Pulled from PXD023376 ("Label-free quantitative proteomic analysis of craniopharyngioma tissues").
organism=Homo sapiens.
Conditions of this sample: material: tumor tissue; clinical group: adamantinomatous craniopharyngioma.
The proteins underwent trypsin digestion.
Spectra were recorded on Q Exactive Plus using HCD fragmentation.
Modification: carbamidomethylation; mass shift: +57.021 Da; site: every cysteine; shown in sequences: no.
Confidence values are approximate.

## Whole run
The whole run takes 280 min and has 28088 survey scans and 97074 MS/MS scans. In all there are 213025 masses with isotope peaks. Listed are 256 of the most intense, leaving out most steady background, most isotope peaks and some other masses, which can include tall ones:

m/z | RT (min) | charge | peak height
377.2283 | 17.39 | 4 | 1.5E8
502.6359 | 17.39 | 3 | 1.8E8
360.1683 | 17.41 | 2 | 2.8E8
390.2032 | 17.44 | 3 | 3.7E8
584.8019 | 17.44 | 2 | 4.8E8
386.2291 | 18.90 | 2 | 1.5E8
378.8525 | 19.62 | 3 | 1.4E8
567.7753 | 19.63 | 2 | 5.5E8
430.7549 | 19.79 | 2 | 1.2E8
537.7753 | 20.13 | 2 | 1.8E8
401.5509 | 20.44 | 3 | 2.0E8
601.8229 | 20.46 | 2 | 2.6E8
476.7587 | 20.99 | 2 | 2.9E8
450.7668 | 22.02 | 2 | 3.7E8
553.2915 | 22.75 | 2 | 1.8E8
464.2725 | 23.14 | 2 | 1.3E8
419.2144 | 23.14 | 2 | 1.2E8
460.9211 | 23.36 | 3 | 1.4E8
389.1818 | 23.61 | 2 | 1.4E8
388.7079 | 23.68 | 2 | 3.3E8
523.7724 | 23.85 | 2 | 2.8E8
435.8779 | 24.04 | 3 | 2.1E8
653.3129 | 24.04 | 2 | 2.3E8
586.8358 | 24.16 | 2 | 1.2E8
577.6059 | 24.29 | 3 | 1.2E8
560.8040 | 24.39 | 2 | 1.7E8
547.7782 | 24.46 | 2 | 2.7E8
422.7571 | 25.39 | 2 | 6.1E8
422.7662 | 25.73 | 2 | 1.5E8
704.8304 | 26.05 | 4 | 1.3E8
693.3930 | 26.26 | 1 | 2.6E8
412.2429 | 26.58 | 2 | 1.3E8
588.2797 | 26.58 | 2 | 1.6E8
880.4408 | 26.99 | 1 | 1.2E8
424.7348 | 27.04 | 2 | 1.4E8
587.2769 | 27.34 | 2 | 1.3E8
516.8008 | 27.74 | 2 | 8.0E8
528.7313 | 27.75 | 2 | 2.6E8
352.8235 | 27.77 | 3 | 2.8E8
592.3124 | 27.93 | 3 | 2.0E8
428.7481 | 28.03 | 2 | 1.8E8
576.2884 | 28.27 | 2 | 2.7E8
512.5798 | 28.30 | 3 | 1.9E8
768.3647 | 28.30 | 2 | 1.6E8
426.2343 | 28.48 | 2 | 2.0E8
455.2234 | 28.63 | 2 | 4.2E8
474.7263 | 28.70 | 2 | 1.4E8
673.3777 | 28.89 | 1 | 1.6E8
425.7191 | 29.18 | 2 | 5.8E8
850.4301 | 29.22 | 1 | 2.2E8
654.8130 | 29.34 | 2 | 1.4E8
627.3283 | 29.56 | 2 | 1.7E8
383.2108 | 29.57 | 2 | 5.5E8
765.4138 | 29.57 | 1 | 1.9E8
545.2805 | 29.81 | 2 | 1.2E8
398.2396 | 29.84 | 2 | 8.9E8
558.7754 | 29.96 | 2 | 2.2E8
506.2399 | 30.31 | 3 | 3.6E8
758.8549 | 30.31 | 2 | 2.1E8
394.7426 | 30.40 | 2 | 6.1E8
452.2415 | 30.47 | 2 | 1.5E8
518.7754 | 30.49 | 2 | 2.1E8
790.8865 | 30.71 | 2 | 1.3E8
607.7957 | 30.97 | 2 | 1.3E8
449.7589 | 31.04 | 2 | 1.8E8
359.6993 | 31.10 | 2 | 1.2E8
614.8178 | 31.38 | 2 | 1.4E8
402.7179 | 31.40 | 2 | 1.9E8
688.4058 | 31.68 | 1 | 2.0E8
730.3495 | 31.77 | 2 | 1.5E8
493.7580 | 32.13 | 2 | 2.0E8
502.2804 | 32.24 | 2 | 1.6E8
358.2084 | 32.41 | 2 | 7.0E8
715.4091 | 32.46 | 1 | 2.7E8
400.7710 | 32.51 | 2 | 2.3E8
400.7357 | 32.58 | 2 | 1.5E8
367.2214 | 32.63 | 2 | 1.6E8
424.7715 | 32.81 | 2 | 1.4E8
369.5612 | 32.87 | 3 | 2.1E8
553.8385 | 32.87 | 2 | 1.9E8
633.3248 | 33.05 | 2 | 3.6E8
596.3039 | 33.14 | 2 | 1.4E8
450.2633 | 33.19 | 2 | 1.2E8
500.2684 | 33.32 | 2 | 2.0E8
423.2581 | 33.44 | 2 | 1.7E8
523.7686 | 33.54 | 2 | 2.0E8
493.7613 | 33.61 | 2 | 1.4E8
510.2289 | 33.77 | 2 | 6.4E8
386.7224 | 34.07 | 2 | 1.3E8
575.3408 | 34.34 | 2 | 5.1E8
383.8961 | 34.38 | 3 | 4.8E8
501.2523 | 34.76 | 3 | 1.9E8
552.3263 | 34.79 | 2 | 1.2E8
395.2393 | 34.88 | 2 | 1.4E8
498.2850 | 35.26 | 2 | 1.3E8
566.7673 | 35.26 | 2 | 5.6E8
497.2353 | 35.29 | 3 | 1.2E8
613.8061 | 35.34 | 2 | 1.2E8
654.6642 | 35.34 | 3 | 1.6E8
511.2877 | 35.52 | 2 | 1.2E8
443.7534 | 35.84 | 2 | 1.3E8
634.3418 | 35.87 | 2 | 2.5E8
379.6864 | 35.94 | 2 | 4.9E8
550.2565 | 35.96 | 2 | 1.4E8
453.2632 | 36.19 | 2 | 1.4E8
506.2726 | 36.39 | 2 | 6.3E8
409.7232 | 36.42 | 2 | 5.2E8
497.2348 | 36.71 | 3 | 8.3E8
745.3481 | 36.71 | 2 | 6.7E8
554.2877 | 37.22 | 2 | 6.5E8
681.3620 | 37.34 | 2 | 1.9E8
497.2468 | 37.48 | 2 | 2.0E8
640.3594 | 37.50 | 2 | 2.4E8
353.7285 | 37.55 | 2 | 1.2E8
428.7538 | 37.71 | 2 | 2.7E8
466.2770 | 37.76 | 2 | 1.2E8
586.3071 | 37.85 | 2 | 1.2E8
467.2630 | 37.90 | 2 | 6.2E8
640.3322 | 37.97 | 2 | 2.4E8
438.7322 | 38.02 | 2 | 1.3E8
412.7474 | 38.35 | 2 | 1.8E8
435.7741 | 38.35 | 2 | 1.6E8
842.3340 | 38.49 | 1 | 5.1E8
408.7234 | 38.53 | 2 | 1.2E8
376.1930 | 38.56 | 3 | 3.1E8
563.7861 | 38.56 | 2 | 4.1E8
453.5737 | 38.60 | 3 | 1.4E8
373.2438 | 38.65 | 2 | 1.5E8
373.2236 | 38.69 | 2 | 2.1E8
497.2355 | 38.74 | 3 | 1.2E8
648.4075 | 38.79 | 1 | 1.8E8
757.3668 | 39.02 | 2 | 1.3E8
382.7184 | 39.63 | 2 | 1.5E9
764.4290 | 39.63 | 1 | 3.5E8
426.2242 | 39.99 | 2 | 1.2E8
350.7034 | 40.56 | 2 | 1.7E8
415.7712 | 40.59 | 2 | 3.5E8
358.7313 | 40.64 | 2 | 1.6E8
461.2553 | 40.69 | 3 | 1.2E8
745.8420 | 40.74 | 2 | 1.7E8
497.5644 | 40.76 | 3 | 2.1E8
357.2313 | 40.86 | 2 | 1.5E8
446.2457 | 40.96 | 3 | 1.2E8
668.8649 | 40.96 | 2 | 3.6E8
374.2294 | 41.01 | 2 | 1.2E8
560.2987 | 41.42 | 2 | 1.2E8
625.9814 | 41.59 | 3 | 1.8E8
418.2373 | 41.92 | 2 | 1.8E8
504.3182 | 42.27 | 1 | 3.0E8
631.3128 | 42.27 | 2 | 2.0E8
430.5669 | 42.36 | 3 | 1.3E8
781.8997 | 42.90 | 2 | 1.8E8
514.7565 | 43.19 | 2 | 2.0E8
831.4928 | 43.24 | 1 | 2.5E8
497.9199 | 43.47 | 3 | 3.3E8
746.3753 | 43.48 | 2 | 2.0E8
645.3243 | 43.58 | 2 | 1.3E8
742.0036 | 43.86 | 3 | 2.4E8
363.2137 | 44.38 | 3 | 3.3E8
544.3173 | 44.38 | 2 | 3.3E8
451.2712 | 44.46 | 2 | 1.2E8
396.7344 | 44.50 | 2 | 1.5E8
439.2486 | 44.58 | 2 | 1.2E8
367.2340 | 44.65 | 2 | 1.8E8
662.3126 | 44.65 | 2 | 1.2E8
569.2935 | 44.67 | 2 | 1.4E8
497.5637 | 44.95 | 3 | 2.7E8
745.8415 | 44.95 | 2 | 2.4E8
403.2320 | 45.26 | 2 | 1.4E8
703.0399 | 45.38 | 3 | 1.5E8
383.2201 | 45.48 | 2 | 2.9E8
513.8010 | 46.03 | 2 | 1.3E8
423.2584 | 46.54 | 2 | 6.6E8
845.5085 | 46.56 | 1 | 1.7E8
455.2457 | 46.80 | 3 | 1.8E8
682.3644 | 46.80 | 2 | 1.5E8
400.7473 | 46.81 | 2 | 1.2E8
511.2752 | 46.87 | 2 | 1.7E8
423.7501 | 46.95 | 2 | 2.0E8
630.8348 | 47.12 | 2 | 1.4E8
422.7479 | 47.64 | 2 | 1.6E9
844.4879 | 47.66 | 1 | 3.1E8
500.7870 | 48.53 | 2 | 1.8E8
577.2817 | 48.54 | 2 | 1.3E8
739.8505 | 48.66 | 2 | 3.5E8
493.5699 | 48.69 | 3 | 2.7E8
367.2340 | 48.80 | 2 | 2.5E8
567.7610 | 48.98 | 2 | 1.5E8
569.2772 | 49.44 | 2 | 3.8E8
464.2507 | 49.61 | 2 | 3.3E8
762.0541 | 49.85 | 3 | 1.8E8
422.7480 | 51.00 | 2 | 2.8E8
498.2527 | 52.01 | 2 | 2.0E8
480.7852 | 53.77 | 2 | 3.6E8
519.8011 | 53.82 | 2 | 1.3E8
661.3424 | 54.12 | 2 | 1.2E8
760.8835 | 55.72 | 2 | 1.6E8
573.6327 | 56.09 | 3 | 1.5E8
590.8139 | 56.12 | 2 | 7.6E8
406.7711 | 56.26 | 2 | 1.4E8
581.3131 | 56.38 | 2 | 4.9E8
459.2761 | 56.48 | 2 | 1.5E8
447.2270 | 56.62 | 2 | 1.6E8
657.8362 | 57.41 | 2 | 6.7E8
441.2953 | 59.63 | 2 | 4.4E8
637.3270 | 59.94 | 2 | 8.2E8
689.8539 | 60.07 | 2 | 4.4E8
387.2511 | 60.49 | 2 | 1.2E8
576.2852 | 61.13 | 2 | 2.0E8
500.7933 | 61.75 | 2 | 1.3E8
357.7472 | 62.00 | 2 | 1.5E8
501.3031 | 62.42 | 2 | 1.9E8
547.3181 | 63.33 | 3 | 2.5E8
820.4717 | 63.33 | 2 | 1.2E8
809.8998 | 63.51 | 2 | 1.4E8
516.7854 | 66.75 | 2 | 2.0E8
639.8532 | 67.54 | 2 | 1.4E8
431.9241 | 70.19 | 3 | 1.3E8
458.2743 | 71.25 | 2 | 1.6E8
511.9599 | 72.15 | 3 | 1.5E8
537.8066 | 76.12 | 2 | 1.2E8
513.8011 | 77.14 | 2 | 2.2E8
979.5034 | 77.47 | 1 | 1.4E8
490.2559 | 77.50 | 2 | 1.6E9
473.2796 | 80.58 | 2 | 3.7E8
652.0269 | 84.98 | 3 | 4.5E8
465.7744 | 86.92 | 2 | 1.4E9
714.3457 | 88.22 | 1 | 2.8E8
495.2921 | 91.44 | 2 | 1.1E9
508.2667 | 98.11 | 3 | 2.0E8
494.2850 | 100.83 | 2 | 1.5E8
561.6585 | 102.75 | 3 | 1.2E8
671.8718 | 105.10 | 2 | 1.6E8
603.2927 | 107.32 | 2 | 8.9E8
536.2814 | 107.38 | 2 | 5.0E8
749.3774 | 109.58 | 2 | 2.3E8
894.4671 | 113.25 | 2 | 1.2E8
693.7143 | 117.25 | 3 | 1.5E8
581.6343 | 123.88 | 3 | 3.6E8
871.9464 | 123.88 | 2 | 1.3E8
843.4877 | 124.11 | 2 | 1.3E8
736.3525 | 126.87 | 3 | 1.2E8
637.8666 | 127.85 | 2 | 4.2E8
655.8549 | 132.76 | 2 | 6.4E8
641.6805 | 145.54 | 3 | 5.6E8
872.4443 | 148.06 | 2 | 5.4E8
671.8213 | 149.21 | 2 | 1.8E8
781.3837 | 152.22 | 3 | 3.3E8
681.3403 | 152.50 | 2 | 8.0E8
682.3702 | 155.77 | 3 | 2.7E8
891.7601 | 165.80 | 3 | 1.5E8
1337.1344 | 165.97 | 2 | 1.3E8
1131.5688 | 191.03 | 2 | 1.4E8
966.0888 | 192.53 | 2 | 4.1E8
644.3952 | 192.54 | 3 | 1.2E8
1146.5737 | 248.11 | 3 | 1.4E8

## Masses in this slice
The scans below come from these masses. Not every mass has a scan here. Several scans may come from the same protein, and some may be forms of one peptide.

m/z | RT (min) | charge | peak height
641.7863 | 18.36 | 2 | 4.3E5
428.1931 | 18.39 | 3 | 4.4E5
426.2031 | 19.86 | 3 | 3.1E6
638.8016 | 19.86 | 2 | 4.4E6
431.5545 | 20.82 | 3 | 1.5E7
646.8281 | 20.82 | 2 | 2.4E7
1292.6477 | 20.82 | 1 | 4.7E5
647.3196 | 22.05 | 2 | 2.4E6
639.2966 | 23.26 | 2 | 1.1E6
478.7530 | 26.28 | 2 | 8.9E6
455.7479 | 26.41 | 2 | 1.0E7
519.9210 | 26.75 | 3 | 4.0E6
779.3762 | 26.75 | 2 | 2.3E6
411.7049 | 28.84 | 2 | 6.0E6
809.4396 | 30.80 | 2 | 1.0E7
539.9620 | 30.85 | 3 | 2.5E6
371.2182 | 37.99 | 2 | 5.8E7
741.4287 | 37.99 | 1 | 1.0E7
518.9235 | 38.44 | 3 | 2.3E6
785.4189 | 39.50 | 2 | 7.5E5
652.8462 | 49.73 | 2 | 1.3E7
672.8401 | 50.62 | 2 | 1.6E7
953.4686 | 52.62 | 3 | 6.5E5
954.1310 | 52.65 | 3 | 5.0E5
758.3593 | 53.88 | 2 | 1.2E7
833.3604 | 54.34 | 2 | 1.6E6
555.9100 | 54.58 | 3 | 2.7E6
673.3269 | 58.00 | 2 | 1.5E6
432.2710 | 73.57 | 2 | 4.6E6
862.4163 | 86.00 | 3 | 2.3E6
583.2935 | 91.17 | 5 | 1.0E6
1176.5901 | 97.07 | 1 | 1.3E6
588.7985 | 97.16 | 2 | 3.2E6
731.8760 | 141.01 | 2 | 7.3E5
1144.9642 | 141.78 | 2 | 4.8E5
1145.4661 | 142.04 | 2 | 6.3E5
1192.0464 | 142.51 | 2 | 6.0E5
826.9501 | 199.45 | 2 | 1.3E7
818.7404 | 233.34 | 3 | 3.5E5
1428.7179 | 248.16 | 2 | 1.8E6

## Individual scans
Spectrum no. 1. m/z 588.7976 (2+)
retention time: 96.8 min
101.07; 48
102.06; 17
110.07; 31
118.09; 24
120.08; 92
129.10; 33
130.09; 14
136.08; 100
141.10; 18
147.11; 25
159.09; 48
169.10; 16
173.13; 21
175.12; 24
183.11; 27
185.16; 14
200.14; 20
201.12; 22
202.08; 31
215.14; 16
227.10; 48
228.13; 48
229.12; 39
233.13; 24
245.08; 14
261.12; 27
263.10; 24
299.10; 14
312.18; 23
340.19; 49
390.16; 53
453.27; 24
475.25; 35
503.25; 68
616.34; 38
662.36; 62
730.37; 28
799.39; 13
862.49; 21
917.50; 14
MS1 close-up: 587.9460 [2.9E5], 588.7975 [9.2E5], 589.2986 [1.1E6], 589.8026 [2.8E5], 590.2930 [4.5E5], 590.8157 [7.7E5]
Assignments:
118.09  y1 +V
261.12  b2 +YP
390.16  b3 +E
503.25  b4 +I
616.34  b5 +I
730.37  b6 +N
228.13  y2-H2O
229.12  y2-NH3
799.39  b7-H2O
233.13  a2
475.25  a4
340.19  int PEI
453.27  int PEII
101.07  immonium Q
102.06  immonium E
136.08  immonium Y
Match: YPEIINSNQV
ID confidence: 0.99
From: Secretogranin-2 (SCG2, P13521)

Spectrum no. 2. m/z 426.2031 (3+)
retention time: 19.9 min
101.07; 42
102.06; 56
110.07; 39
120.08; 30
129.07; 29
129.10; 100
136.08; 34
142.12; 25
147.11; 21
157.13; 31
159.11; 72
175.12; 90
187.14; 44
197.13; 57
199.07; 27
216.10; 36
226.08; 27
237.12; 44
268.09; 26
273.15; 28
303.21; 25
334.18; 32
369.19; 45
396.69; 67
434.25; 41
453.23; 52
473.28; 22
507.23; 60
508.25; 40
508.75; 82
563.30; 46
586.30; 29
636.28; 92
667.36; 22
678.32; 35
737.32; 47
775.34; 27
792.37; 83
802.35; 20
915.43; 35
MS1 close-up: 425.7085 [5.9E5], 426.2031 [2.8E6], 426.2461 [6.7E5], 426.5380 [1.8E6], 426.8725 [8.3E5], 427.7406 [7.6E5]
Assignments:
175.12  y1 +R
303.21  y2 +K
434.25  y3 +M
563.30  y4 +E
678.32  y5 +D
792.37  y6 +N
396.69  y6^2
453.23  y7^2 +I
273.15  y4-H2O^2
775.34  y6-NH3
508.25  y8-H2O^2
508.75  y8-NH3^2
226.08  b2-H2O
216.10  a2
101.07  immonium Q
102.06  immonium E
Match: NEQINDEMKR
ID confidence: 0.99
From: Secretogranin-2 (SCG2, P13521)

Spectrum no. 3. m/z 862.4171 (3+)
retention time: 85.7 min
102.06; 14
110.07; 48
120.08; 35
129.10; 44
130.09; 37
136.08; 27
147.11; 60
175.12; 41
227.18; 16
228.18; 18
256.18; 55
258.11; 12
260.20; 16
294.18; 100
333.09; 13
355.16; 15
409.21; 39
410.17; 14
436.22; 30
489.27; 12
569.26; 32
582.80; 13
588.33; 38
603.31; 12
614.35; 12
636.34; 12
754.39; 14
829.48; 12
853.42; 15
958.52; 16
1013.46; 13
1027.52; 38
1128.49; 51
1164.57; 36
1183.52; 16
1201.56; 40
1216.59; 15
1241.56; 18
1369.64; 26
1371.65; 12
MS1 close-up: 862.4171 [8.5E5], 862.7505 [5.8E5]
Assignments:
147.11  y1 +K
260.20  y2 +I
588.33  y5 +EQA
829.48  y7 +QI
958.52  y8 +E
1216.59  y10 +EE
256.18  b2 +RV
1013.46  b10
1128.49  b11 +D
1241.56  b12 +L
1369.64  b13 +Q
129.10  y1-H2O
130.09  y1-NH3
228.18  a2
102.06  immonium E
Match: RVPGQGSSEDDLQEEEQIEQAIK
ID confidence: 0.90
From: Secretogranin-2 (SCG2, P13521)

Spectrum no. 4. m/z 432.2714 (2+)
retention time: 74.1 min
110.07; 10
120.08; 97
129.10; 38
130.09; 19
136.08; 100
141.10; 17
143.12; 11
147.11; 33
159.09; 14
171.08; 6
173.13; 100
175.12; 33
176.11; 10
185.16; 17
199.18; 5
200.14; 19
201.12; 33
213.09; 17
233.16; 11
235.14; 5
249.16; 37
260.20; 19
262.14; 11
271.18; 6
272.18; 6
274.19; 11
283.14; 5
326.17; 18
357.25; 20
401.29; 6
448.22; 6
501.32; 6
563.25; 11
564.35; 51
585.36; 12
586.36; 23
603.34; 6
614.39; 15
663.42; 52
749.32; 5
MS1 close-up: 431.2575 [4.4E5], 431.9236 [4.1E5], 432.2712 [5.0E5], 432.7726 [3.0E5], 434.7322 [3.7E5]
Assignments:
175.12  y1 +R
401.29  y3 +II
564.35  y4 +Y
663.42  y5 +V
201.12  b2 +SL
271.18  y2-NH3
173.13  a2
136.08  immonium Y
Match: SLVYIIR
ID confidence: 0.80
Not ruled out: SLVYLIR [0.20]
These differ only by I and L, which have the same mass.
From: FRAS1-related extracellular matrix protein 2 (FREM2, Q5SZK8) (or a close relative)

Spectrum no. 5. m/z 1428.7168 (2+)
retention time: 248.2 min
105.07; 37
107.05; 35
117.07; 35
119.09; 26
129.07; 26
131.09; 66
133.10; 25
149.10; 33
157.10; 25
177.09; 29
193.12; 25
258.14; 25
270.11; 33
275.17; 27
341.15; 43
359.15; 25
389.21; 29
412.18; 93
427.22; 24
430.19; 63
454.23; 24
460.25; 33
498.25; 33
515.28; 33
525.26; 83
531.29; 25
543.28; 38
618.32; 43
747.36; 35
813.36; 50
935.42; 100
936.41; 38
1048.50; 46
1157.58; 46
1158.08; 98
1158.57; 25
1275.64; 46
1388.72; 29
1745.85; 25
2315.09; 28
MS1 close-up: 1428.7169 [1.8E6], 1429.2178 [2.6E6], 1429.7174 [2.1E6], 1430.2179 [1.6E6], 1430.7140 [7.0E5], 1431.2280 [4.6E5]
Assignments:
275.17  y2 +QK
389.21  y3 +N
460.25  y4 +A
531.29  y5 +A
618.32  y6 +S
747.36  y7 +E
935.42  y9 +GM
1048.50  y10 +L
1275.64  y12 +NL
1388.72  y13 +L
1745.85  y16 +EDI
1157.58  y22^2
359.15  b4
430.19  b5 +A
543.28  b6 +L
258.14  y2-NH3
341.15  b4-H2O
412.18  b5-H2O
525.26  b6-H2O
515.28  a6
270.11  int PDG
1158.08  y22^2 M+1
Match: AGTEALPDGLSVEDILNLLGMESAANQK
ID confidence: 0.99
From: Secretogranin-2 (SCG2, P13521)

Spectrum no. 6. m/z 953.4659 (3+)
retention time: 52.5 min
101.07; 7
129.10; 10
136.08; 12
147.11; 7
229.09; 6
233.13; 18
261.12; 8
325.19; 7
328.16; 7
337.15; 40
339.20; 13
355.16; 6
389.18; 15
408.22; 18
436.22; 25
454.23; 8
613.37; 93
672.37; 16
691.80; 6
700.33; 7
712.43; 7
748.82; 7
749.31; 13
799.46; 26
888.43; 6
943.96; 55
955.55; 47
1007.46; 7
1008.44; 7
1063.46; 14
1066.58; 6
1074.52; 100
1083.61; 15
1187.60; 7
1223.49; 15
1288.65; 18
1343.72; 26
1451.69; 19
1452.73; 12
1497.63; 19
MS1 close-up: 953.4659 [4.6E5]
Assignments:
147.11  y1 +K
613.37  y5
712.43  y6 +V
799.46  y7 +S
955.55  y9 +GV
1083.61  y10 +Q
1343.72  y12 +PY
672.37  y12^2
328.16  b3 +QQA
129.10  y1-H2O
1066.58  y10-NH3
1007.46  b9-H2O
1008.44  b9-NH3
691.80  b12-H2O^2
1497.63  b13-NH3
748.82  b13-H2O^2
749.31  b13-NH3^2
101.07  a1
233.13  int PY-CO
261.12  int PY
339.20  int PLQ
389.18  int PYQ
136.08  immonium Y
Match: QQAHKEESSPDYNPYQGVSVPLQQK selected as M+1
ID confidence: 0.90
From: Secretogranin-2 (SCG2, P13521)

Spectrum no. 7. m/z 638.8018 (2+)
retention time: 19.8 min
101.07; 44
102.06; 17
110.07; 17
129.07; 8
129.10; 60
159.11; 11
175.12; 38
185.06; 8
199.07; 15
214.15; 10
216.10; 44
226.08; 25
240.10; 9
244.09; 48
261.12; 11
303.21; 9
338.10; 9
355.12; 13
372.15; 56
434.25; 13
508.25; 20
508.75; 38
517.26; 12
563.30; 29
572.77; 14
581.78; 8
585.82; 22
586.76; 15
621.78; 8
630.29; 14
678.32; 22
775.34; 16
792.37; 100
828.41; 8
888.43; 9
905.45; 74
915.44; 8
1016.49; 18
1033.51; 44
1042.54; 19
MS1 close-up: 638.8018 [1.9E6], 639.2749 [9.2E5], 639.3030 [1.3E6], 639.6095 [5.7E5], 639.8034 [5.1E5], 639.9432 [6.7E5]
Same neutral mass as scan 2, at another charge and at about the same time. The peaks in common include that scan's y1, y2, y3, y4, y5 and y6.
Assignments:
175.12  y1 +R
303.21  y2 +K
434.25  y3 +M
563.30  y4 +E
678.32  y5 +D
792.37  y6 +N
905.45  y7 +I
1033.51  y8 +Q
517.26  y8^2
581.78  y9^2 +E
244.09  b2 +NE
372.15  b3 +Q
775.34  y6-NH3
888.43  y7-NH3
1016.49  y8-NH3
508.25  y8-H2O^2
508.75  y8-NH3^2
572.77  y9-H2O^2
226.08  b2-H2O
355.12  b3-NH3
216.10  a2
630.29  parent-NH3^2
101.07  immonium Q
102.06  immonium E
Match: NEQINDEMKR
ID confidence: 0.99
From: Secretogranin-2 (SCG2, P13521)

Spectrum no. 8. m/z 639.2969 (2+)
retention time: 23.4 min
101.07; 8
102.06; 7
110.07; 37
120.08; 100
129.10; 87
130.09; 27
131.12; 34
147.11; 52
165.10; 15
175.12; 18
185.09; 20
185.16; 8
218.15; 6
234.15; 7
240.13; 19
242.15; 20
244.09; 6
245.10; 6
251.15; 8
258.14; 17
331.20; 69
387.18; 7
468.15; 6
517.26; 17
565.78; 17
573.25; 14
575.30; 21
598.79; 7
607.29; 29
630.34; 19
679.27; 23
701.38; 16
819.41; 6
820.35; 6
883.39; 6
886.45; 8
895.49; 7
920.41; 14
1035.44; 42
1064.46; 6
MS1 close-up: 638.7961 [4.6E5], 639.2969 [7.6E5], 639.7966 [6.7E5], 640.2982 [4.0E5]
Assignments:
147.11  y1 +K
234.15  y2 +S
331.20  y3 +P
517.26  y5 +GE
630.34  y6 +L
701.38  y7 +A
886.45  y9 +NA
565.78  y11^2 +PM[Oxidation]
245.10  b2 +M[Oxidation]P
129.10  y1-H2O
130.09  y1-NH3
607.29  parent-CH4SO^2
242.15  int ALG
102.06  immonium E
Match: M[Oxidation]PM[Oxidation]NAALGEPSK
ID confidence: 0.99
From: FRAS1-related extracellular matrix protein 2 (FREM2, Q5SZK8)

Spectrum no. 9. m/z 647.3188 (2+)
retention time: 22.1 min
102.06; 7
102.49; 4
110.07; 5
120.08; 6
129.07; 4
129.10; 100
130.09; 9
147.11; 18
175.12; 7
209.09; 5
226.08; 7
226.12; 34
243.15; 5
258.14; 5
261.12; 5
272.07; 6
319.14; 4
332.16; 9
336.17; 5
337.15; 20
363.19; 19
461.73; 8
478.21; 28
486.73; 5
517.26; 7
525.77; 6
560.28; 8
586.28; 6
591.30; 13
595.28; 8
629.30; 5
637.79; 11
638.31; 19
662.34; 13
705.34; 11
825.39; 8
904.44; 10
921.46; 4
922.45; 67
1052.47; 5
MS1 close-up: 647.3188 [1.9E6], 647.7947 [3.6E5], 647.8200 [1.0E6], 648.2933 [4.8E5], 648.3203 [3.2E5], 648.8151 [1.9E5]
Assignments:
147.11  y1 +K
363.19  y3 +SE
478.21  y4 +N[Deamidated]
591.30  y5 +L
662.34  y6 +A
825.39  y7 +Y
922.45  y8 +P
461.73  y8^2
525.77  y9^2 +K
129.10  y1-H2O
130.09  y1-NH3
258.14  y2-H2O
904.44  y8-H2O
517.26  y9-NH3^2
226.08  b2-H2O
102.06  a1
638.31  parent-H2O^2
243.15  int NK
261.12  int PY
332.16  int PYA
Match: ENKPYALN[Deamidated]SEK
ID confidence: 0.99
From: Secretogranin-2 (SCG2, P13521)

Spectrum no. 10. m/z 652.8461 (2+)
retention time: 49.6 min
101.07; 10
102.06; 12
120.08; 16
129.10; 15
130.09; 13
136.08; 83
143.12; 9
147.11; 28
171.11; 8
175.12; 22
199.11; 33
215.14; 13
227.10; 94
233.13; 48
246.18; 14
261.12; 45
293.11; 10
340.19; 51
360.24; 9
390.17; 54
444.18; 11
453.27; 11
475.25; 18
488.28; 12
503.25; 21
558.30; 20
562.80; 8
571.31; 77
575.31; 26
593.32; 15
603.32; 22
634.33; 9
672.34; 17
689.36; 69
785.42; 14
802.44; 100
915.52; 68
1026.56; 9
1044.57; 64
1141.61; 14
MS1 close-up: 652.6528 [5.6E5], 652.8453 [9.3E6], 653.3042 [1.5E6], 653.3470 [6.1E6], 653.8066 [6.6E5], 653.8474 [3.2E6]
Against scan 1, this peptide measures about 128.10 Da heavier. The peaks in common include scan 1's b2, b3 and b4. Shifted by that mass: scan 1's y1 to 246.18 (y2 here).
Assignments:
147.11  y1 +K
246.18  y2 +V
488.28  y4 +NQ
575.31  y5 +S
689.36  y6 +N
802.44  y7 +I
915.52  y8 +I
1044.57  y9 +E
1141.61  y10 +P
571.31  y10^2
261.12  b2 +YP
390.17  b3 +E
503.25  b4 +I
129.10  y1-H2O
130.09  y1-NH3
672.34  y6-NH3
785.42  y7-NH3
1026.56  y9-H2O
562.80  y10-NH3^2
233.13  a2
475.25  a4
199.11  int PE-CO
227.10  int PE
340.19  int PEI
444.18  int NSNQ
453.27  int PEII
101.07  immonium Q
102.06  immonium E
136.08  immonium Y
Match: YPEIINSNQVK
ID confidence: 0.99
From: Secretogranin-2 (SCG2, P13521)

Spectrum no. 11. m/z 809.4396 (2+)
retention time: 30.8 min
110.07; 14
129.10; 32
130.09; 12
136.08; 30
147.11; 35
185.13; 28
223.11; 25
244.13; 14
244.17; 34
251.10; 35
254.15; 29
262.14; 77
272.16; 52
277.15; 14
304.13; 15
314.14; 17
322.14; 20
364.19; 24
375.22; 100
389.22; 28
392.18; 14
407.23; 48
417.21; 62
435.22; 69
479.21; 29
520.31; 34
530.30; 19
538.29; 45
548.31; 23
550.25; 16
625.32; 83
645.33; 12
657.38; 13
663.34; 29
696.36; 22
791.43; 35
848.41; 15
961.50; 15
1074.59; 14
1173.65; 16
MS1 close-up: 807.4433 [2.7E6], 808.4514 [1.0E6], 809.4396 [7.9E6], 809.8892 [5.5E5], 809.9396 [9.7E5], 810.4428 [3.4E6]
Assignments:
147.11  y1 +K
244.17  y2 +P
848.41  y10
961.50  y11 +L
1173.65  y13 +VI
657.38  b6
129.10  y1-H2O
130.09  y1-NH3
314.14  b3-H2O
110.07  immonium H
Match: HGHLVILGASSGSSAPK
ID confidence: 0.90
From: FRAS1-related extracellular matrix protein 2 (FREM2, Q5SZK8)

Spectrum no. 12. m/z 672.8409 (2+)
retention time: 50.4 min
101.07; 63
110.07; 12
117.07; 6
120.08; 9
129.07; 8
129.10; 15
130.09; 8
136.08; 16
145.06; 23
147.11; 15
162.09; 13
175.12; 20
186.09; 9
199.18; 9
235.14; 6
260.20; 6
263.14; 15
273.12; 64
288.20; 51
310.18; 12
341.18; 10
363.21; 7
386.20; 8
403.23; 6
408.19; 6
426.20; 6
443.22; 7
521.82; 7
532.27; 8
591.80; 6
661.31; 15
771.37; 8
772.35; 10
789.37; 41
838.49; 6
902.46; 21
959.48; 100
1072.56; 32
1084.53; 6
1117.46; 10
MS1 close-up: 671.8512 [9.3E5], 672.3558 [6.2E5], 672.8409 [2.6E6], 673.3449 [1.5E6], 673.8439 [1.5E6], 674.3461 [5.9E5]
Assignments:
175.12  y1 +R
288.20  y2 +L
403.23  y3 +D
532.27  y4 +E
661.31  y5 +E
789.37  y6 +Q
902.46  y7 +I
959.48  y8 +G
1072.56  y9 +L
145.06  b2 +SG
273.12  b3 +Q
386.20  b4 +L
443.22  b5 +G
771.37  y6-H2O
772.35  y6-NH3
591.80  y10-H2O^2
426.20  b5-NH3
117.07  a2
186.09  int GQ
101.07  immonium Q
Match: SGQLGIQEEDLR
ID confidence: 0.99
From: Secretogranin-2 (SCG2, P13521)

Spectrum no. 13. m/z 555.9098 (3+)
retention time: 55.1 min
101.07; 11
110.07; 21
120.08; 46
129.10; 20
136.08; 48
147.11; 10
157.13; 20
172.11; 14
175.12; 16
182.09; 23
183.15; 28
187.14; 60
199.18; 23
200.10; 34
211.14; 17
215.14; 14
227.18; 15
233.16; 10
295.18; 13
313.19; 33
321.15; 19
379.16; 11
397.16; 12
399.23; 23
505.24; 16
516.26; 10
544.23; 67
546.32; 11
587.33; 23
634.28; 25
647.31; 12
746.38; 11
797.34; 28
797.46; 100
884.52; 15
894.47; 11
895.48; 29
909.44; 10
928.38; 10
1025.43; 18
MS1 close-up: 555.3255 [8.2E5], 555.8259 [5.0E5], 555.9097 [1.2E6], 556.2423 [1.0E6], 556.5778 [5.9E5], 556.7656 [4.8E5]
Assignments:
175.12  y1 +R
505.24  y4 +ENS
634.28  y5 +E
797.34  y6 +Y
928.38  y7 +M
1025.43  y8 +P
397.16  b3 +HMQ
544.23  b4 +F
321.15  b5^2 +P
379.16  b3-H2O
101.07  immonium Q
110.07  immonium H
120.08  immonium F
136.08  immonium Y
Match: HMQFPPMYEENSR
ID confidence: 0.99
From: Secretogranin-2 (SCG2, P13521)

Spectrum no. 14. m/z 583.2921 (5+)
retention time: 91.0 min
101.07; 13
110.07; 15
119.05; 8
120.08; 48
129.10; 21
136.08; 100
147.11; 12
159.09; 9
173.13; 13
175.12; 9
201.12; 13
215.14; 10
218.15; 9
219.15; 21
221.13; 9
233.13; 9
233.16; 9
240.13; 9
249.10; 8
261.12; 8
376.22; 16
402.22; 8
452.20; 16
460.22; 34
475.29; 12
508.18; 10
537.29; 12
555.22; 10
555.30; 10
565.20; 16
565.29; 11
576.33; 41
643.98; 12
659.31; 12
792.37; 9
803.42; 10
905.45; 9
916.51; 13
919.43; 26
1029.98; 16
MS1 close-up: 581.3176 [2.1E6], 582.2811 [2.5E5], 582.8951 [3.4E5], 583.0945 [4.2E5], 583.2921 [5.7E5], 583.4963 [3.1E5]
Assignments:
147.11  y1 +K
218.15  y2 +A
376.22  y4 +SA
475.29  y5 +V
576.33  y6 +T
1029.98  b18^2
129.10  y1-H2O
201.12  y2-NH3
240.13  b2-H2O
101.07  immonium Q
110.07  immonium H
136.08  immonium Y
159.09  immonium W
Match: EKDNDLHWEPIRDPAGGQYLTVSAAK selected as M+2
ID confidence: 0.55
Not ruled out: none of these [0.45]
From: Nephronectin (NPNT, Q6UXI9), if the peptide is right

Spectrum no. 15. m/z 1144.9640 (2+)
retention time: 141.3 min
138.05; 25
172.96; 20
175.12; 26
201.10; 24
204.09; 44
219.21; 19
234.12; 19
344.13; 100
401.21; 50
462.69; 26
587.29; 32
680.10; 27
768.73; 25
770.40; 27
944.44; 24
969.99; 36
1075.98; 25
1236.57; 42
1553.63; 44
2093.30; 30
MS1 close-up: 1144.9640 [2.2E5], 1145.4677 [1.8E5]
Assignments:
175.12  y1 +R
401.21  y3 +PE
587.29  y4 +W
944.44  y7 +TQQ
1236.57  y9 +YE
1553.63  y12 +SDD
234.12  a2
344.13  int PMD
Match: NFPMDMSDDYETQQWPER
ID confidence: 0.90
From: Secretogranin-2 (SCG2, P13521)

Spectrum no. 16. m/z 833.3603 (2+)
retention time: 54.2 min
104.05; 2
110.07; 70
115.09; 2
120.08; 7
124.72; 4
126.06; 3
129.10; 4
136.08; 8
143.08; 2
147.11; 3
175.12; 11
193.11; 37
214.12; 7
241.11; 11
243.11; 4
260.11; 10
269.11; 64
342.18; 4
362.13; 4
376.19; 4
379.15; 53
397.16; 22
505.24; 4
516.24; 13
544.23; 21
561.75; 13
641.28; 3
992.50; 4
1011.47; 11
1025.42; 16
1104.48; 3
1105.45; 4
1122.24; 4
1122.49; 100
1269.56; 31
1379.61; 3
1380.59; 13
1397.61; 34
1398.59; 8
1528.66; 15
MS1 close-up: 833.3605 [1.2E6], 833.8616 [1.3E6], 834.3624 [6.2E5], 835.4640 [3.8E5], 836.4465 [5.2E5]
Same neutral mass as scan 13, at another charge. Shared peaks include scan 13's b3, b4, y1 and y4.
Assignments:
175.12  y1 +R
376.19  y3 +NS
505.24  y4 +E
1122.49  y9
561.75  y9^2
1269.56  y10 +F
1397.61  y11 +Q
1528.66  y12 +M
269.11  b2 +HM
397.16  b3 +Q
544.23  b4 +F
641.28  b5 +P
1104.48  y9-H2O
1105.45  y9-NH3
1379.61  y11-H2O
1380.59  y11-NH3
379.15  b3-H2O
241.11  a2
516.24  a4
260.11  int MQ
104.05  immonium M
110.07  immonium H
120.08  immonium F
136.08  immonium Y
Match: HMQFPPMYEENSR
ID confidence: 0.99
From: Secretogranin-2 (SCG2, P13521)

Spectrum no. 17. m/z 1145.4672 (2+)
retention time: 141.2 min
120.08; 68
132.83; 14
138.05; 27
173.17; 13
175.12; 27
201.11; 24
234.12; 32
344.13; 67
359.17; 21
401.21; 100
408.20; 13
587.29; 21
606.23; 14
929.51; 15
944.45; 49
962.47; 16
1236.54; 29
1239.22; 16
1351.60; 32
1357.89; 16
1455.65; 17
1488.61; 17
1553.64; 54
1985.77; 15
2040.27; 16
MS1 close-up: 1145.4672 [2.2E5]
Assignments:
175.12  y1 +R
401.21  y3 +PE
587.29  y4 +W
944.45  y7 +TQQ
1236.54  y9 +YE
1351.60  y10 +D
1553.64  y12 +SD
359.17  b3 +NFP
1985.77  b16
234.12  a2
344.13  int PMD
120.08  immonium F
Match: NFPMDMSDDYETQQWPER selected as M+1
ID confidence: 0.98
From: Secretogranin-2 (SCG2, P13521)

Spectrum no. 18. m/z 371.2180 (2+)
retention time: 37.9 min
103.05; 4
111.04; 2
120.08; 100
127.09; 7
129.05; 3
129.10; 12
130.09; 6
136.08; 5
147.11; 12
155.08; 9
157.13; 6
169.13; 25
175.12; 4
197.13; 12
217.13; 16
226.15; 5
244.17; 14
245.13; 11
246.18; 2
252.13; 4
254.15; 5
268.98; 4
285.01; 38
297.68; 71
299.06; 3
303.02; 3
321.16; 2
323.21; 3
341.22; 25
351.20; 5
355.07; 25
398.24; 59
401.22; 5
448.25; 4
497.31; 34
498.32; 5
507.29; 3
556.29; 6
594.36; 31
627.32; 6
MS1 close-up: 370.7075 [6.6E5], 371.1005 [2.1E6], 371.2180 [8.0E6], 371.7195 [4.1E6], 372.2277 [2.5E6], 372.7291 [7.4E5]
Assignments:
147.11  y1 +K
244.17  y2 +P
341.22  y3 +P
398.24  y4 +G
497.31  y5 +V
594.36  y6 +P
297.68  y6^2
245.13  b2 +FP
401.22  b4 +VG
129.10  y1-H2O
130.09  y1-NH3
226.15  y2-H2O
323.21  y3-H2O
217.13  a2
127.09  int GP-CO
155.08  int GP
169.13  int PV-CO
197.13  int PV
252.13  int GPP
254.15  int PVG
351.20  int PVGP
448.25  int PVGPP
120.08  immonium F
Match: FPVGPPK
ID confidence: 0.99
From: Secretogranin-2 (SCG2, P13521)

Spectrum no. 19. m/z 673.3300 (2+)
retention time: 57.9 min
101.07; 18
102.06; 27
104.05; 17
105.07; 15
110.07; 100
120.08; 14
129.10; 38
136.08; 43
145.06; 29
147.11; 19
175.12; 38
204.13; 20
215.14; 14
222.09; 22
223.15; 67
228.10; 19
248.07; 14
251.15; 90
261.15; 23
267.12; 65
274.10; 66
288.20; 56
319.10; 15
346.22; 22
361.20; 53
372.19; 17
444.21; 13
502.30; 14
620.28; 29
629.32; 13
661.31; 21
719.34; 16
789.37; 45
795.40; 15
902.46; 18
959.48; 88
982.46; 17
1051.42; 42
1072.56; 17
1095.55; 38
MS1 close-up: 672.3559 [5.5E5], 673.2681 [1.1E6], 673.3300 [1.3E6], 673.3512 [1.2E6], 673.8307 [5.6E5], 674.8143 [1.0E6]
Compared with scan 12, the neutral mass is about 0.98 Da heavier. Shared peaks include that scan's b2, y1, y2, y5, y6, y7, y8 and y9. Moved by the same mass: that scan's b3 to 274.10, b5 to 444.21.
Assignments:
175.12  y1 +R
288.20  y2 +L
661.31  y5 +EED
789.37  y6 +Q
902.46  y7 +I
959.48  y8 +G
1072.56  y9 +L
145.06  b2 +SG
274.10  b3 +Q[Deamidated]
444.21  b5 +LG
101.07  immonium Q
102.06  immonium E
Match: SGQ[Deamidated]LGIQEEDLR
ID confidence: 0.99
From: Secretogranin-2 (SCG2, P13521)

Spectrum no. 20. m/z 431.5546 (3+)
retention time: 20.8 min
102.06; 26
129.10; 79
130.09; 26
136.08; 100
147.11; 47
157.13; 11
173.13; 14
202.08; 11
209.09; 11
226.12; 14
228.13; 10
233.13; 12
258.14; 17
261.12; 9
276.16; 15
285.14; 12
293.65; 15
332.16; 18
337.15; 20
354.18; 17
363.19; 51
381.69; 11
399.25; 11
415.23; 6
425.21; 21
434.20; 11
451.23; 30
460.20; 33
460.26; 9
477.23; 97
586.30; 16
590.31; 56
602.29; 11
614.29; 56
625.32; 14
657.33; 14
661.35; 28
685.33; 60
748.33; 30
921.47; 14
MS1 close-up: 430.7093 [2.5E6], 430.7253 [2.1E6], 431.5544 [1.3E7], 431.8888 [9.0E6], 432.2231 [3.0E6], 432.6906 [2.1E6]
Relative to scan 9, the neutral mass is about 0.98 Da lighter. Shared peaks include that scan's y1 and y3. Shifted by that mass: scan 9's y4 to 477.23, y5 to 590.31, y6 to 661.35, y8 to 921.47.
Assignments:
147.11  y1 +K
276.16  y2 +E
363.19  y3 +S
477.23  y4 +N
590.31  y5 +L
661.35  y6 +A
921.47  y8 +PY
129.10  y1-H2O
130.09  y1-NH3
258.14  y2-H2O
460.20  y4-NH3
354.18  b3-H2O
451.23  b4-H2O
226.12  b4-H2O^2
614.29  b5-H2O
685.33  b6-H2O
102.06  a1
202.08  int NS
228.13  int LN
233.13  int PY-CO
261.12  int PY
332.16  int PYA
460.26  int KPYA
136.08  immonium Y
Match: ENKPYALNSEK
ID confidence: 0.99
From: Secretogranin-2 (SCG2, P13521)

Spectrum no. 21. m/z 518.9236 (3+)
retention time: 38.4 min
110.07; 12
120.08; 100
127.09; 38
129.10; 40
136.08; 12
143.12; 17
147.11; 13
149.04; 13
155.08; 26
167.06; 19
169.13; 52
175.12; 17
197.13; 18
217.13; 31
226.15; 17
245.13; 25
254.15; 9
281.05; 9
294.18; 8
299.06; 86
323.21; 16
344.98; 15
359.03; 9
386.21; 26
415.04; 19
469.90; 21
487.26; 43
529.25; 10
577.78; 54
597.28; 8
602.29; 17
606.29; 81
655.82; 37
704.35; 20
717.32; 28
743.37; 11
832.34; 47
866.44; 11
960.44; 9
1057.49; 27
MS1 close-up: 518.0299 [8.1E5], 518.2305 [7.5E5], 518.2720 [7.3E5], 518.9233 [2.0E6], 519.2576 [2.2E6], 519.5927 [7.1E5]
Against scan 18, this peptide measures about 813.33 Da heavier. Shared peaks include that scan's b2. Shifted by that mass, divided by the ion's charge: scan 18's y1 to 960.44 (y8 here), y2 to 1057.49 (y9 here), y6^2 to 704.35 (y13^2 here).
Assignments:
175.12  y1 +R
386.21  y3 +PN
487.26  y4 +T
602.29  y5 +D
717.32  y6 +D
832.34  y7 +N[Deamidated]
960.44  y8 +K
1057.49  y9 +P
529.25  y9^2
577.78  y10^2 +P
606.29  y11^2 +G
655.82  y12^2 +V
704.35  y13^2 +P
469.90  y13^3
245.13  b2 +FP
597.28  y11-H2O^2
217.13  a2
127.09  int GP-CO
155.08  int GP
169.13  int PV-CO
197.13  int PV
226.15  int PK
254.15  int PVG
323.21  int PPK
120.08  immonium F
Match: FPVGPPKN[Deamidated]DDTPNR
ID confidence: 0.99
From: Secretogranin-2 (SCG2, P13521)

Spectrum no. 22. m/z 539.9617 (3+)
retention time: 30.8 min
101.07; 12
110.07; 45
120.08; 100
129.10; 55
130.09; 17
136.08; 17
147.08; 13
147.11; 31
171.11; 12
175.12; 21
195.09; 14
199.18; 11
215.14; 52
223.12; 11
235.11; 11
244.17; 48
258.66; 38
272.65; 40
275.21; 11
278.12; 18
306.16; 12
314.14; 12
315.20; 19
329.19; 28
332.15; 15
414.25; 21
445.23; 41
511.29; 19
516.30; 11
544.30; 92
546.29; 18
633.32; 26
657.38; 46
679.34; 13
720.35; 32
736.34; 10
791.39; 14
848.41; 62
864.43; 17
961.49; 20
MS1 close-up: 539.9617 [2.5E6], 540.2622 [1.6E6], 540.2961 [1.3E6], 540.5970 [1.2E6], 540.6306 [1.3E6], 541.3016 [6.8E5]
The same neutral mass as scan 11, at another charge and at about the same time. Recurring here: that scan's b6, y1, y2, y10 and y11.
Assignments:
147.11  y1 +K
244.17  y2 +P
315.20  y3 +A
546.29  y6 +GSS
633.32  y7 +S
720.35  y8 +S
791.39  y9 +A
848.41  y10 +G
961.49  y11 +L
195.09  b2 +HG
332.15  b3 +H
445.23  b4 +L
223.12  b4^2
544.30  b5 +V
272.65  b5^2
657.38  b6 +I
329.19  b6^2
414.25  b8^2 +LG
129.10  y1-H2O
130.09  y1-NH3
314.14  b3-H2O
516.30  a5
171.11  int LG
110.07  immonium H
Match: HGHLVILGASSGSSAPK
ID confidence: 0.99
From: FRAS1-related extracellular matrix protein 2 (FREM2, Q5SZK8)

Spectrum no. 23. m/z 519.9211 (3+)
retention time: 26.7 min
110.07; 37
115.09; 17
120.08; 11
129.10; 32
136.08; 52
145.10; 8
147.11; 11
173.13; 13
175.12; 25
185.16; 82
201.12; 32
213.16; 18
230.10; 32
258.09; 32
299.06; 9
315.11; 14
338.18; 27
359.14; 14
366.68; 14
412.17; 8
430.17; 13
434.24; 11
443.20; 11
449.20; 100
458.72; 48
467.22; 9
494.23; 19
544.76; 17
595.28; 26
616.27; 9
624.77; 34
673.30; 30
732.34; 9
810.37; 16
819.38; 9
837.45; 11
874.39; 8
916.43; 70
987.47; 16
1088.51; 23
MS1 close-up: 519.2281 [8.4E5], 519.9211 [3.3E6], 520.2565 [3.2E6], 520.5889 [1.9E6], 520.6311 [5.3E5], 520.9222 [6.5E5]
Assignments:
175.12  y1 +R
338.18  y2 +Y
467.22  y3 +E
595.28  y4 +Q
732.34  y5 +H
366.68  y5^2
819.38  y6 +S
916.43  y7 +P
458.72  y7^2
987.47  y8 +A
494.23  y8^2
1088.51  y9 +T
544.76  y9^2
624.77  y10^2 +C
673.30  y11^2 +P
449.20  y11^3
213.16  b2 +LV
616.27  y10-NH3^2
185.16  a2
230.10  int PC-CO
258.09  int PC
359.14  int PCT
430.17  int PCTA
110.07  immonium H
136.08  immonium Y
Match: LVPCTAPSHQEYR
ID confidence: 0.99
From: FRAS1-related extracellular matrix protein 2 (FREM2, Q5SZK8)

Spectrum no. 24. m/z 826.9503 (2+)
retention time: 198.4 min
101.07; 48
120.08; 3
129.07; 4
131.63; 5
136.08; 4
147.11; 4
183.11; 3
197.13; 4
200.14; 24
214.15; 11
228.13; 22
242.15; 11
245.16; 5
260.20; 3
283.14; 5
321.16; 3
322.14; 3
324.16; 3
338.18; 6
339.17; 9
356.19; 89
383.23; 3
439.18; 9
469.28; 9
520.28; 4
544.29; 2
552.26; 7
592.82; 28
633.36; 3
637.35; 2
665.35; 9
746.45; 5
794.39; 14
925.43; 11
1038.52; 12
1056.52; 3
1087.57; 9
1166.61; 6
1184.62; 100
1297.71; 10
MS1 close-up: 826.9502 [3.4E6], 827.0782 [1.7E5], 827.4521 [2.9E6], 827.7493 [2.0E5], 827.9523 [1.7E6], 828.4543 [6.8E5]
Assignments:
147.11  y1 +K
260.20  y2 +L
520.28  y4 +EM
633.36  y5 +I
746.45  y6 +L
1087.57  y9 +PED
544.29  y9^2
1184.62  y10 +P
592.82  y10^2
1297.71  y11 +I
228.13  b2 +NL
356.19  b3 +Q
469.28  b4 +I
1166.61  y10-H2O
338.18  b3-H2O
339.17  b3-NH3
200.14  a2
214.15  int LQ-CO
242.15  int LQ
324.16  int PPE
439.18  int PPED
552.26  int PPEDL
665.35  int PPEDLI
101.07  immonium Q
Match: NLQIPPEDLIEMLK
ID confidence: 0.99
From: Secretogranin-2 (SCG2, P13521)

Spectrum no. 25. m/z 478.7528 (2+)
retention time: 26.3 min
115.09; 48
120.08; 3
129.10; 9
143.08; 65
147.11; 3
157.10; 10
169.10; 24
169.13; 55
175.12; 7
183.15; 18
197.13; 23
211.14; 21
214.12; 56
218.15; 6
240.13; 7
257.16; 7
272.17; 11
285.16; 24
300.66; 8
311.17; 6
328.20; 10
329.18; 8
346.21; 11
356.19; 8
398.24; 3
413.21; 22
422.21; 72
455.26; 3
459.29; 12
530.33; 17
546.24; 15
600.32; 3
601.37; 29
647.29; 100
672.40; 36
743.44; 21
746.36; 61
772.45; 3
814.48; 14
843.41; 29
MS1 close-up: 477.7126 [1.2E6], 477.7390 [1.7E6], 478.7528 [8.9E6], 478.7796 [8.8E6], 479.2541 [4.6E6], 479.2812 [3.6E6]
Assignments:
175.12  y1 +R
272.17  y2 +P
546.24  y4 +CN
647.29  y5 +T
746.36  y6 +V
843.41  y7 +P
422.21  y7^2
211.14  b2 +LP
413.21  y7-H2O^2
183.15  a2
Match: LPVTCNPR
ID confidence: 0.99
From: FRAS1-related extracellular matrix protein 2 (FREM2, Q5SZK8)
Further peaks fit a co-eluting peptide: AAAAAAALQAK (2+), giving b2 143.08, y1 147.11, b3 214.12, y2 218.15, b4 285.16, y3 346.21, b5 356.19, y4 459.29, y5 530.33, y6 601.37, y7 672.40, y8 743.44, y9 814.48

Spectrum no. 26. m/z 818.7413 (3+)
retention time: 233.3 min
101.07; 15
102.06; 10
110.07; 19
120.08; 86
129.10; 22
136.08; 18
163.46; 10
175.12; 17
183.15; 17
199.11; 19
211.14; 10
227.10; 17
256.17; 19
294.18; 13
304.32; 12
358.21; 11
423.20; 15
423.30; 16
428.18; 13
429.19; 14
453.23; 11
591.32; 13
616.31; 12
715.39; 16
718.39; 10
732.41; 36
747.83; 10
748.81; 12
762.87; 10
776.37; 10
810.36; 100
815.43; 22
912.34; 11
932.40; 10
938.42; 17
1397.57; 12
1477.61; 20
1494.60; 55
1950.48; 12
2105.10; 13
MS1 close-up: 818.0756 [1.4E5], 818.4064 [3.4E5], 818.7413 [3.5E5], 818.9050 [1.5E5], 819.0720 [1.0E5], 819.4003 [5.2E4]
Assignments:
175.12  y1 +R
453.23  y3 +FM
810.36  y6 +PEM
938.42  y7 +Q
1397.57  y11
747.83  y12^2 +P
423.20  b3 +QFF
732.41  b6 +PIV
1477.61  y12-NH3
616.31  b5-NH3
715.39  b6-NH3
101.07  a1
183.15  int PI-CO
199.11  int PT
211.14  int PI
227.10  int PE
423.30  int PIVI
428.18  int PTND
102.06  immonium E
120.08  immonium F
Match: QFFPIVIIPTNDEQPEMFMR selected as M+2
ID confidence: 0.90
From: FRAS1-related extracellular matrix protein 2 (FREM2, Q5SZK8)

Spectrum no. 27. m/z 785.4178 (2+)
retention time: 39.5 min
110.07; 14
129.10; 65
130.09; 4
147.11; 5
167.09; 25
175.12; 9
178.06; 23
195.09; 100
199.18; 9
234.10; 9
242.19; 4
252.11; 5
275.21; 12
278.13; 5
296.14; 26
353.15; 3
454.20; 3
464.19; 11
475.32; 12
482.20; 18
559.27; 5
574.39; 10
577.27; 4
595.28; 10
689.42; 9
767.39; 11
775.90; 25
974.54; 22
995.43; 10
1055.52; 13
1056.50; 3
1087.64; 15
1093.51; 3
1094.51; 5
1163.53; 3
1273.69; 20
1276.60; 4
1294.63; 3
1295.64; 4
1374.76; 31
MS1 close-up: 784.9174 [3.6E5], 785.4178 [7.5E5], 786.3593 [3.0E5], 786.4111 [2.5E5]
Assignments:
147.11  y1 +K
275.21  y2 +K
475.32  y4 +SL
574.39  y5 +V
689.42  y6 +D
974.54  y9 +GLD
1087.64  y10 +I
1273.69  y12 +GE
1374.76  y13 +T
195.09  b2 +GH
296.14  b3 +T
353.15  b4 +G
482.20  b5 +E
595.28  b6 +I
995.43  b10
1094.51  b11 +V
1294.63  b13 +SL
129.10  y1-H2O
130.09  y1-NH3
278.13  b3-H2O
464.19  b5-H2O
577.27  b6-H2O
1163.53  b12-H2O
1276.60  b13-H2O
167.09  a2
454.20  a5
775.90  parent-H2O^2
242.19  int LK
110.07  immonium H
1295.64  b13 M+1
Match: GHTGEIGLDDVSLKK selected as M+1
ID confidence: 0.99
From: Nephronectin (NPNT, Q6UXI9)

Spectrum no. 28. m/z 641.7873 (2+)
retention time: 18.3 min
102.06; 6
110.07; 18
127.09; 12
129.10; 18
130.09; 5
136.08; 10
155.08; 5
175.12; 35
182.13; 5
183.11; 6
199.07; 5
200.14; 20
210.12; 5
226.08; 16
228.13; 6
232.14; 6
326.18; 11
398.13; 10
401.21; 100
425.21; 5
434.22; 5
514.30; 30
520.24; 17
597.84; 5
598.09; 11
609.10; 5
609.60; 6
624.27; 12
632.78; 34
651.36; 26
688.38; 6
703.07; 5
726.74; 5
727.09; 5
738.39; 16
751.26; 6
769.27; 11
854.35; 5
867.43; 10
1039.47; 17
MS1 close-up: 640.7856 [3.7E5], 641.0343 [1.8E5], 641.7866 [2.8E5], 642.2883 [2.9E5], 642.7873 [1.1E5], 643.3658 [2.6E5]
Assignments:
175.12  y1 +R
401.21  y3 +PE
514.30  y4 +L
326.18  y5^2 +H
738.39  y6 +S
867.43  y7 +E
434.22  y7^2
1039.47  y9 +GD
520.24  y9^2
769.27  b7
425.21  y7-H2O^2
226.08  b2-H2O
398.13  b4-H2O
751.26  b7-H2O
102.06  a1
632.78  parent-H2O^2
110.07  immonium H
Match: ENGDESHLPER
ID confidence: 0.99
From: Secretogranin-2 (SCG2, P13521)

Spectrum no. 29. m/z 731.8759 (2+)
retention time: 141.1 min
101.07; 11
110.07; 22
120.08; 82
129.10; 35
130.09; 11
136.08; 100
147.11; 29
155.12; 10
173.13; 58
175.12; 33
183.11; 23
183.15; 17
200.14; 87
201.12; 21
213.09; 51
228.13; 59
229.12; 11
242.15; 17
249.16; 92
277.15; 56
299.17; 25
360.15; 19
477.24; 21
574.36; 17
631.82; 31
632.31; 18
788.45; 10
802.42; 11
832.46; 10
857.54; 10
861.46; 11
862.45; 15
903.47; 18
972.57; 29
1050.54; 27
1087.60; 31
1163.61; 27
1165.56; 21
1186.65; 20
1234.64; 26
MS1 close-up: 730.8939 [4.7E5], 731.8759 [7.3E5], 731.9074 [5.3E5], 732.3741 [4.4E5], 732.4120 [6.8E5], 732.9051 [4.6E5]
Assignments:
147.11  y1 +K
802.42  y7
903.47  y8 +T
1050.54  y9 +F
1165.56  y10 +D
631.82  y11^2 +P
201.12  b2 +SL
129.10  y1-H2O
130.09  y1-NH3
183.11  b2-H2O
173.13  a2
299.17  int LQG
360.15  int PDF
101.07  immonium Q
120.08  immonium F
Match: SLPDFTELDLQGK
ID confidence: 0.99
From: MHC class II regulatory factor RFX1 (RFX1, P22670)

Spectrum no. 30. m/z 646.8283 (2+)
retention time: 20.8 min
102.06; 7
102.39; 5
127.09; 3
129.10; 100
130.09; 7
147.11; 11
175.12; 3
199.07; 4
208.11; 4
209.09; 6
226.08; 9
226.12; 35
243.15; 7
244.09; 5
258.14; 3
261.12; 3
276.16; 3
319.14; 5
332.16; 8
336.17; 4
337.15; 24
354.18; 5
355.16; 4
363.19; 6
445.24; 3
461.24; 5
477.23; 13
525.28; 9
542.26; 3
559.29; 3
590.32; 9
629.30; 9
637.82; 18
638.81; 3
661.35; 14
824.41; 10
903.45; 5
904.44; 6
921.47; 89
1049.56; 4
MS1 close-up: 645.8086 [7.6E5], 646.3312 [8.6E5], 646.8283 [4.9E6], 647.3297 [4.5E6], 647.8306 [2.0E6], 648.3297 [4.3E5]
Same neutral mass as scan 20, at another charge and at about the same time. The peaks in common include scan 20's y1, y2, y3, y4, y5, y6 and y8.
Assignments:
147.11  y1 +K
276.16  y2 +E
363.19  y3 +S
477.23  y4 +N
590.32  y5 +L
661.35  y6 +A
824.41  y7 +Y
921.47  y8 +P
461.24  y8^2
1049.56  y9 +K
525.28  y9^2
244.09  b2 +EN
129.10  y1-H2O
130.09  y1-NH3
258.14  y2-H2O
903.45  y8-H2O
904.44  y8-NH3
226.08  b2-H2O
354.18  b3-H2O
355.16  b3-NH3
102.06  a1
637.82  parent-H2O^2
243.15  int NK
261.12  int PY
332.16  int PYA
445.24  int PYAL
559.29  int PYALN
Match: ENKPYALNSEK
ID confidence: 0.99
From: Secretogranin-2 (SCG2, P13521)

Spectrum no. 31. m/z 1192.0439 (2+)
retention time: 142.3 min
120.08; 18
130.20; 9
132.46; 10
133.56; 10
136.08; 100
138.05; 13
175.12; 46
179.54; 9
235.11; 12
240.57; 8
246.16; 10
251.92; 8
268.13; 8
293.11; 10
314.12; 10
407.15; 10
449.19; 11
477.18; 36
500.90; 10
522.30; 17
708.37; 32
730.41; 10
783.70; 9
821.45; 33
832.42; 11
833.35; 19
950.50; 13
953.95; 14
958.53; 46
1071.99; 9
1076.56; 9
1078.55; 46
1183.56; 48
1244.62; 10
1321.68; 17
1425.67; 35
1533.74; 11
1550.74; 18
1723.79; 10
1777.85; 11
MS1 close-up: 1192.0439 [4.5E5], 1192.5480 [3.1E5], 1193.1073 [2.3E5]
Assignments:
175.12  y1 +R
246.16  y2 +A
522.30  y4 +YL
708.37  y6 +GE
821.45  y7 +L
950.50  y8 +E
1078.55  y9 +Q
1321.68  y11 +KD
1550.74  y13 +ND
832.42  y14^2 +L
314.12  b3 +[Gln->pyro-Glu]-QMA
477.18  b4 +Y
833.35  b7 +ENL
235.11  int AY
293.11  int YE
136.08  immonium Y
Match: [Gln->pyro-Glu]-QMAYENLNDKDQELGEYLAR
ID confidence: 0.99
From: Secretogranin-2 (SCG2, P13521)

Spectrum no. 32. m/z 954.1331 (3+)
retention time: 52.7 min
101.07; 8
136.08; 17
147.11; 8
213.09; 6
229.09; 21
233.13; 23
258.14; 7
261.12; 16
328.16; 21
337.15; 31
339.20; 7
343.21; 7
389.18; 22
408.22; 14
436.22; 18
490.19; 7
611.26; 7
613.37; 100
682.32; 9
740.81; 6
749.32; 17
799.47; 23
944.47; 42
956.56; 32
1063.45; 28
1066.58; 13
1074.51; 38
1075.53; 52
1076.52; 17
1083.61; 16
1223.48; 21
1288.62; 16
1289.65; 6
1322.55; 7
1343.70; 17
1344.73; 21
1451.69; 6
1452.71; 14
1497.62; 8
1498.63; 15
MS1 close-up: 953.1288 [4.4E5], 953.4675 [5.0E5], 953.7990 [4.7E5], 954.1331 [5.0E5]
Assignments:
147.11  y1 +K
613.37  y5
799.47  y7 +SV
1083.61  y10 +QGV
328.16  b3 +QQA
258.14  y2-NH3
1497.62  b13-NH3
749.32  b13-NH3^2
101.07  a1
339.20  int PLQ
389.18  int PYQ
490.19  int PDYN
136.08  immonium Y
1498.63  b13-NH3 M+1
Match: QQAHKEESSPDYNPYQGVSVPLQQK selected as M+3
ID confidence: 0.55
Not ruled out: none of these [0.45]
From: Secretogranin-2 (SCG2, P13521), if the peptide is right

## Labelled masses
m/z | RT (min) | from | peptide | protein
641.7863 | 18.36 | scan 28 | ENGDESHLPER | SCG2
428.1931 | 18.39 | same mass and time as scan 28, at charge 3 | ENGDESHLPER | SCG2
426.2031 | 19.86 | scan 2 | NEQINDEMKR | SCG2
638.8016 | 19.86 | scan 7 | NEQINDEMKR | SCG2
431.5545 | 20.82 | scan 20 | ENKPYALNSEK | SCG2
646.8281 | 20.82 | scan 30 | ENKPYALNSEK | SCG2
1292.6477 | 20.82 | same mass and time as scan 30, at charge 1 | ENKPYALNSEK | SCG2
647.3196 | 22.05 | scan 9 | ENKPYALN[Deamidated]SEK | SCG2
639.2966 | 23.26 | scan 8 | M[Oxidation]PM[Oxidation]NAALGEPSK | FREM2
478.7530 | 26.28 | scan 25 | LPVTCNPR | FREM2
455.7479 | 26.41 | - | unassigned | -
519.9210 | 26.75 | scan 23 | LVPCTAPSHQEYR | FREM2
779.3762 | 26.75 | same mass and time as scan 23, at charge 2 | LVPCTAPSHQEYR | FREM2
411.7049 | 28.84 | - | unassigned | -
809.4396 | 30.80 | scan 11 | HGHLVILGASSGSSAPK | FREM2
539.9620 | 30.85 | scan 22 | HGHLVILGASSGSSAPK | FREM2
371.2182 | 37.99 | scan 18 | FPVGPPK | SCG2
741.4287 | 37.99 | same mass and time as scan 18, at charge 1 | FPVGPPK | SCG2
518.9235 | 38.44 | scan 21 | FPVGPPKN[Deamidated]DDTPNR | SCG2
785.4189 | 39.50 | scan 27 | GHTGEIGLDDVSLKK selected as M+1 | NPNT
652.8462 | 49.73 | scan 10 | YPEIINSNQVK | SCG2
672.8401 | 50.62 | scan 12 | SGQLGIQEEDLR | SCG2
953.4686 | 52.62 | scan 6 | QQAHKEESSPDYNPYQGVSVPLQQK selected as M+1 | SCG2
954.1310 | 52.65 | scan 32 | QQAHKEESSPDYNPYQGVSVPLQQK selected as M+3 (uncertain) | SCG2, if the peptide is right
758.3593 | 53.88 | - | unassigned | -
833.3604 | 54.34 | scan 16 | HMQFPPMYEENSR | SCG2
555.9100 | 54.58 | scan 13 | HMQFPPMYEENSR | SCG2
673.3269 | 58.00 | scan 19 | SGQ[Deamidated]LGIQEEDLR | SCG2
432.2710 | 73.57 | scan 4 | SLVYIIR (I or L uncertain) | FREM2 (or a close relative)
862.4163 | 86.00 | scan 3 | RVPGQGSSEDDLQEEEQIEQAIK | SCG2
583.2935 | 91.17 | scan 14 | EKDNDLHWEPIRDPAGGQYLTVSAAK selected as M+2 (uncertain) | NPNT, if the peptide is right
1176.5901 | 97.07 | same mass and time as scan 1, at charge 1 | YPEIINSNQV | SCG2
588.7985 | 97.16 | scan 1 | YPEIINSNQV | SCG2
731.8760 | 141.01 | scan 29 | SLPDFTELDLQGK | RFX1
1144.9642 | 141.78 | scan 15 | NFPMDMSDDYETQQWPER | SCG2
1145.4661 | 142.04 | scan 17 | NFPMDMSDDYETQQWPER selected as M+1 | SCG2
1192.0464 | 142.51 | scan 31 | [Gln->pyro-Glu]-QMAYENLNDKDQELGEYLAR | SCG2
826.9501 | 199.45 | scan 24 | NLQIPPEDLIEMLK | SCG2
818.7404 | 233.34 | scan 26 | QFFPIVIIPTNDEQPEMFMR selected as M+2 | FREM2
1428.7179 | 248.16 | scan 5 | AGTEALPDGLSVEDILNLLGMESAANQK | SCG2

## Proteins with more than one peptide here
- Scans 1, 2, 3, 5, 6, 7, 9, 10, 12, 13, 15, 16, 17, 18, 19, 20, 21, 24, 28, 30 and 31: 15 peptides of Secretogranin-2 (SCG2, P13521). These scans cover residues 67-102, 131-159, 163-175, 275-296, 357-370, 422-449, 491-510, 515-548 and 569-582 of its 617 residues. Scan 32 may belong here too.
- Scans 4, 8, 11, 22, 23, 25 and 26: 6 peptides of FRAS1-related extracellular matrix protein 2 (FREM2, Q5SZK8). These scans cover residues 489-505, 1177-1196, 1338-1344, 2104-2115 and 2815-2835 of its 3169 residues. 1 of the peptides could also come from a close relative.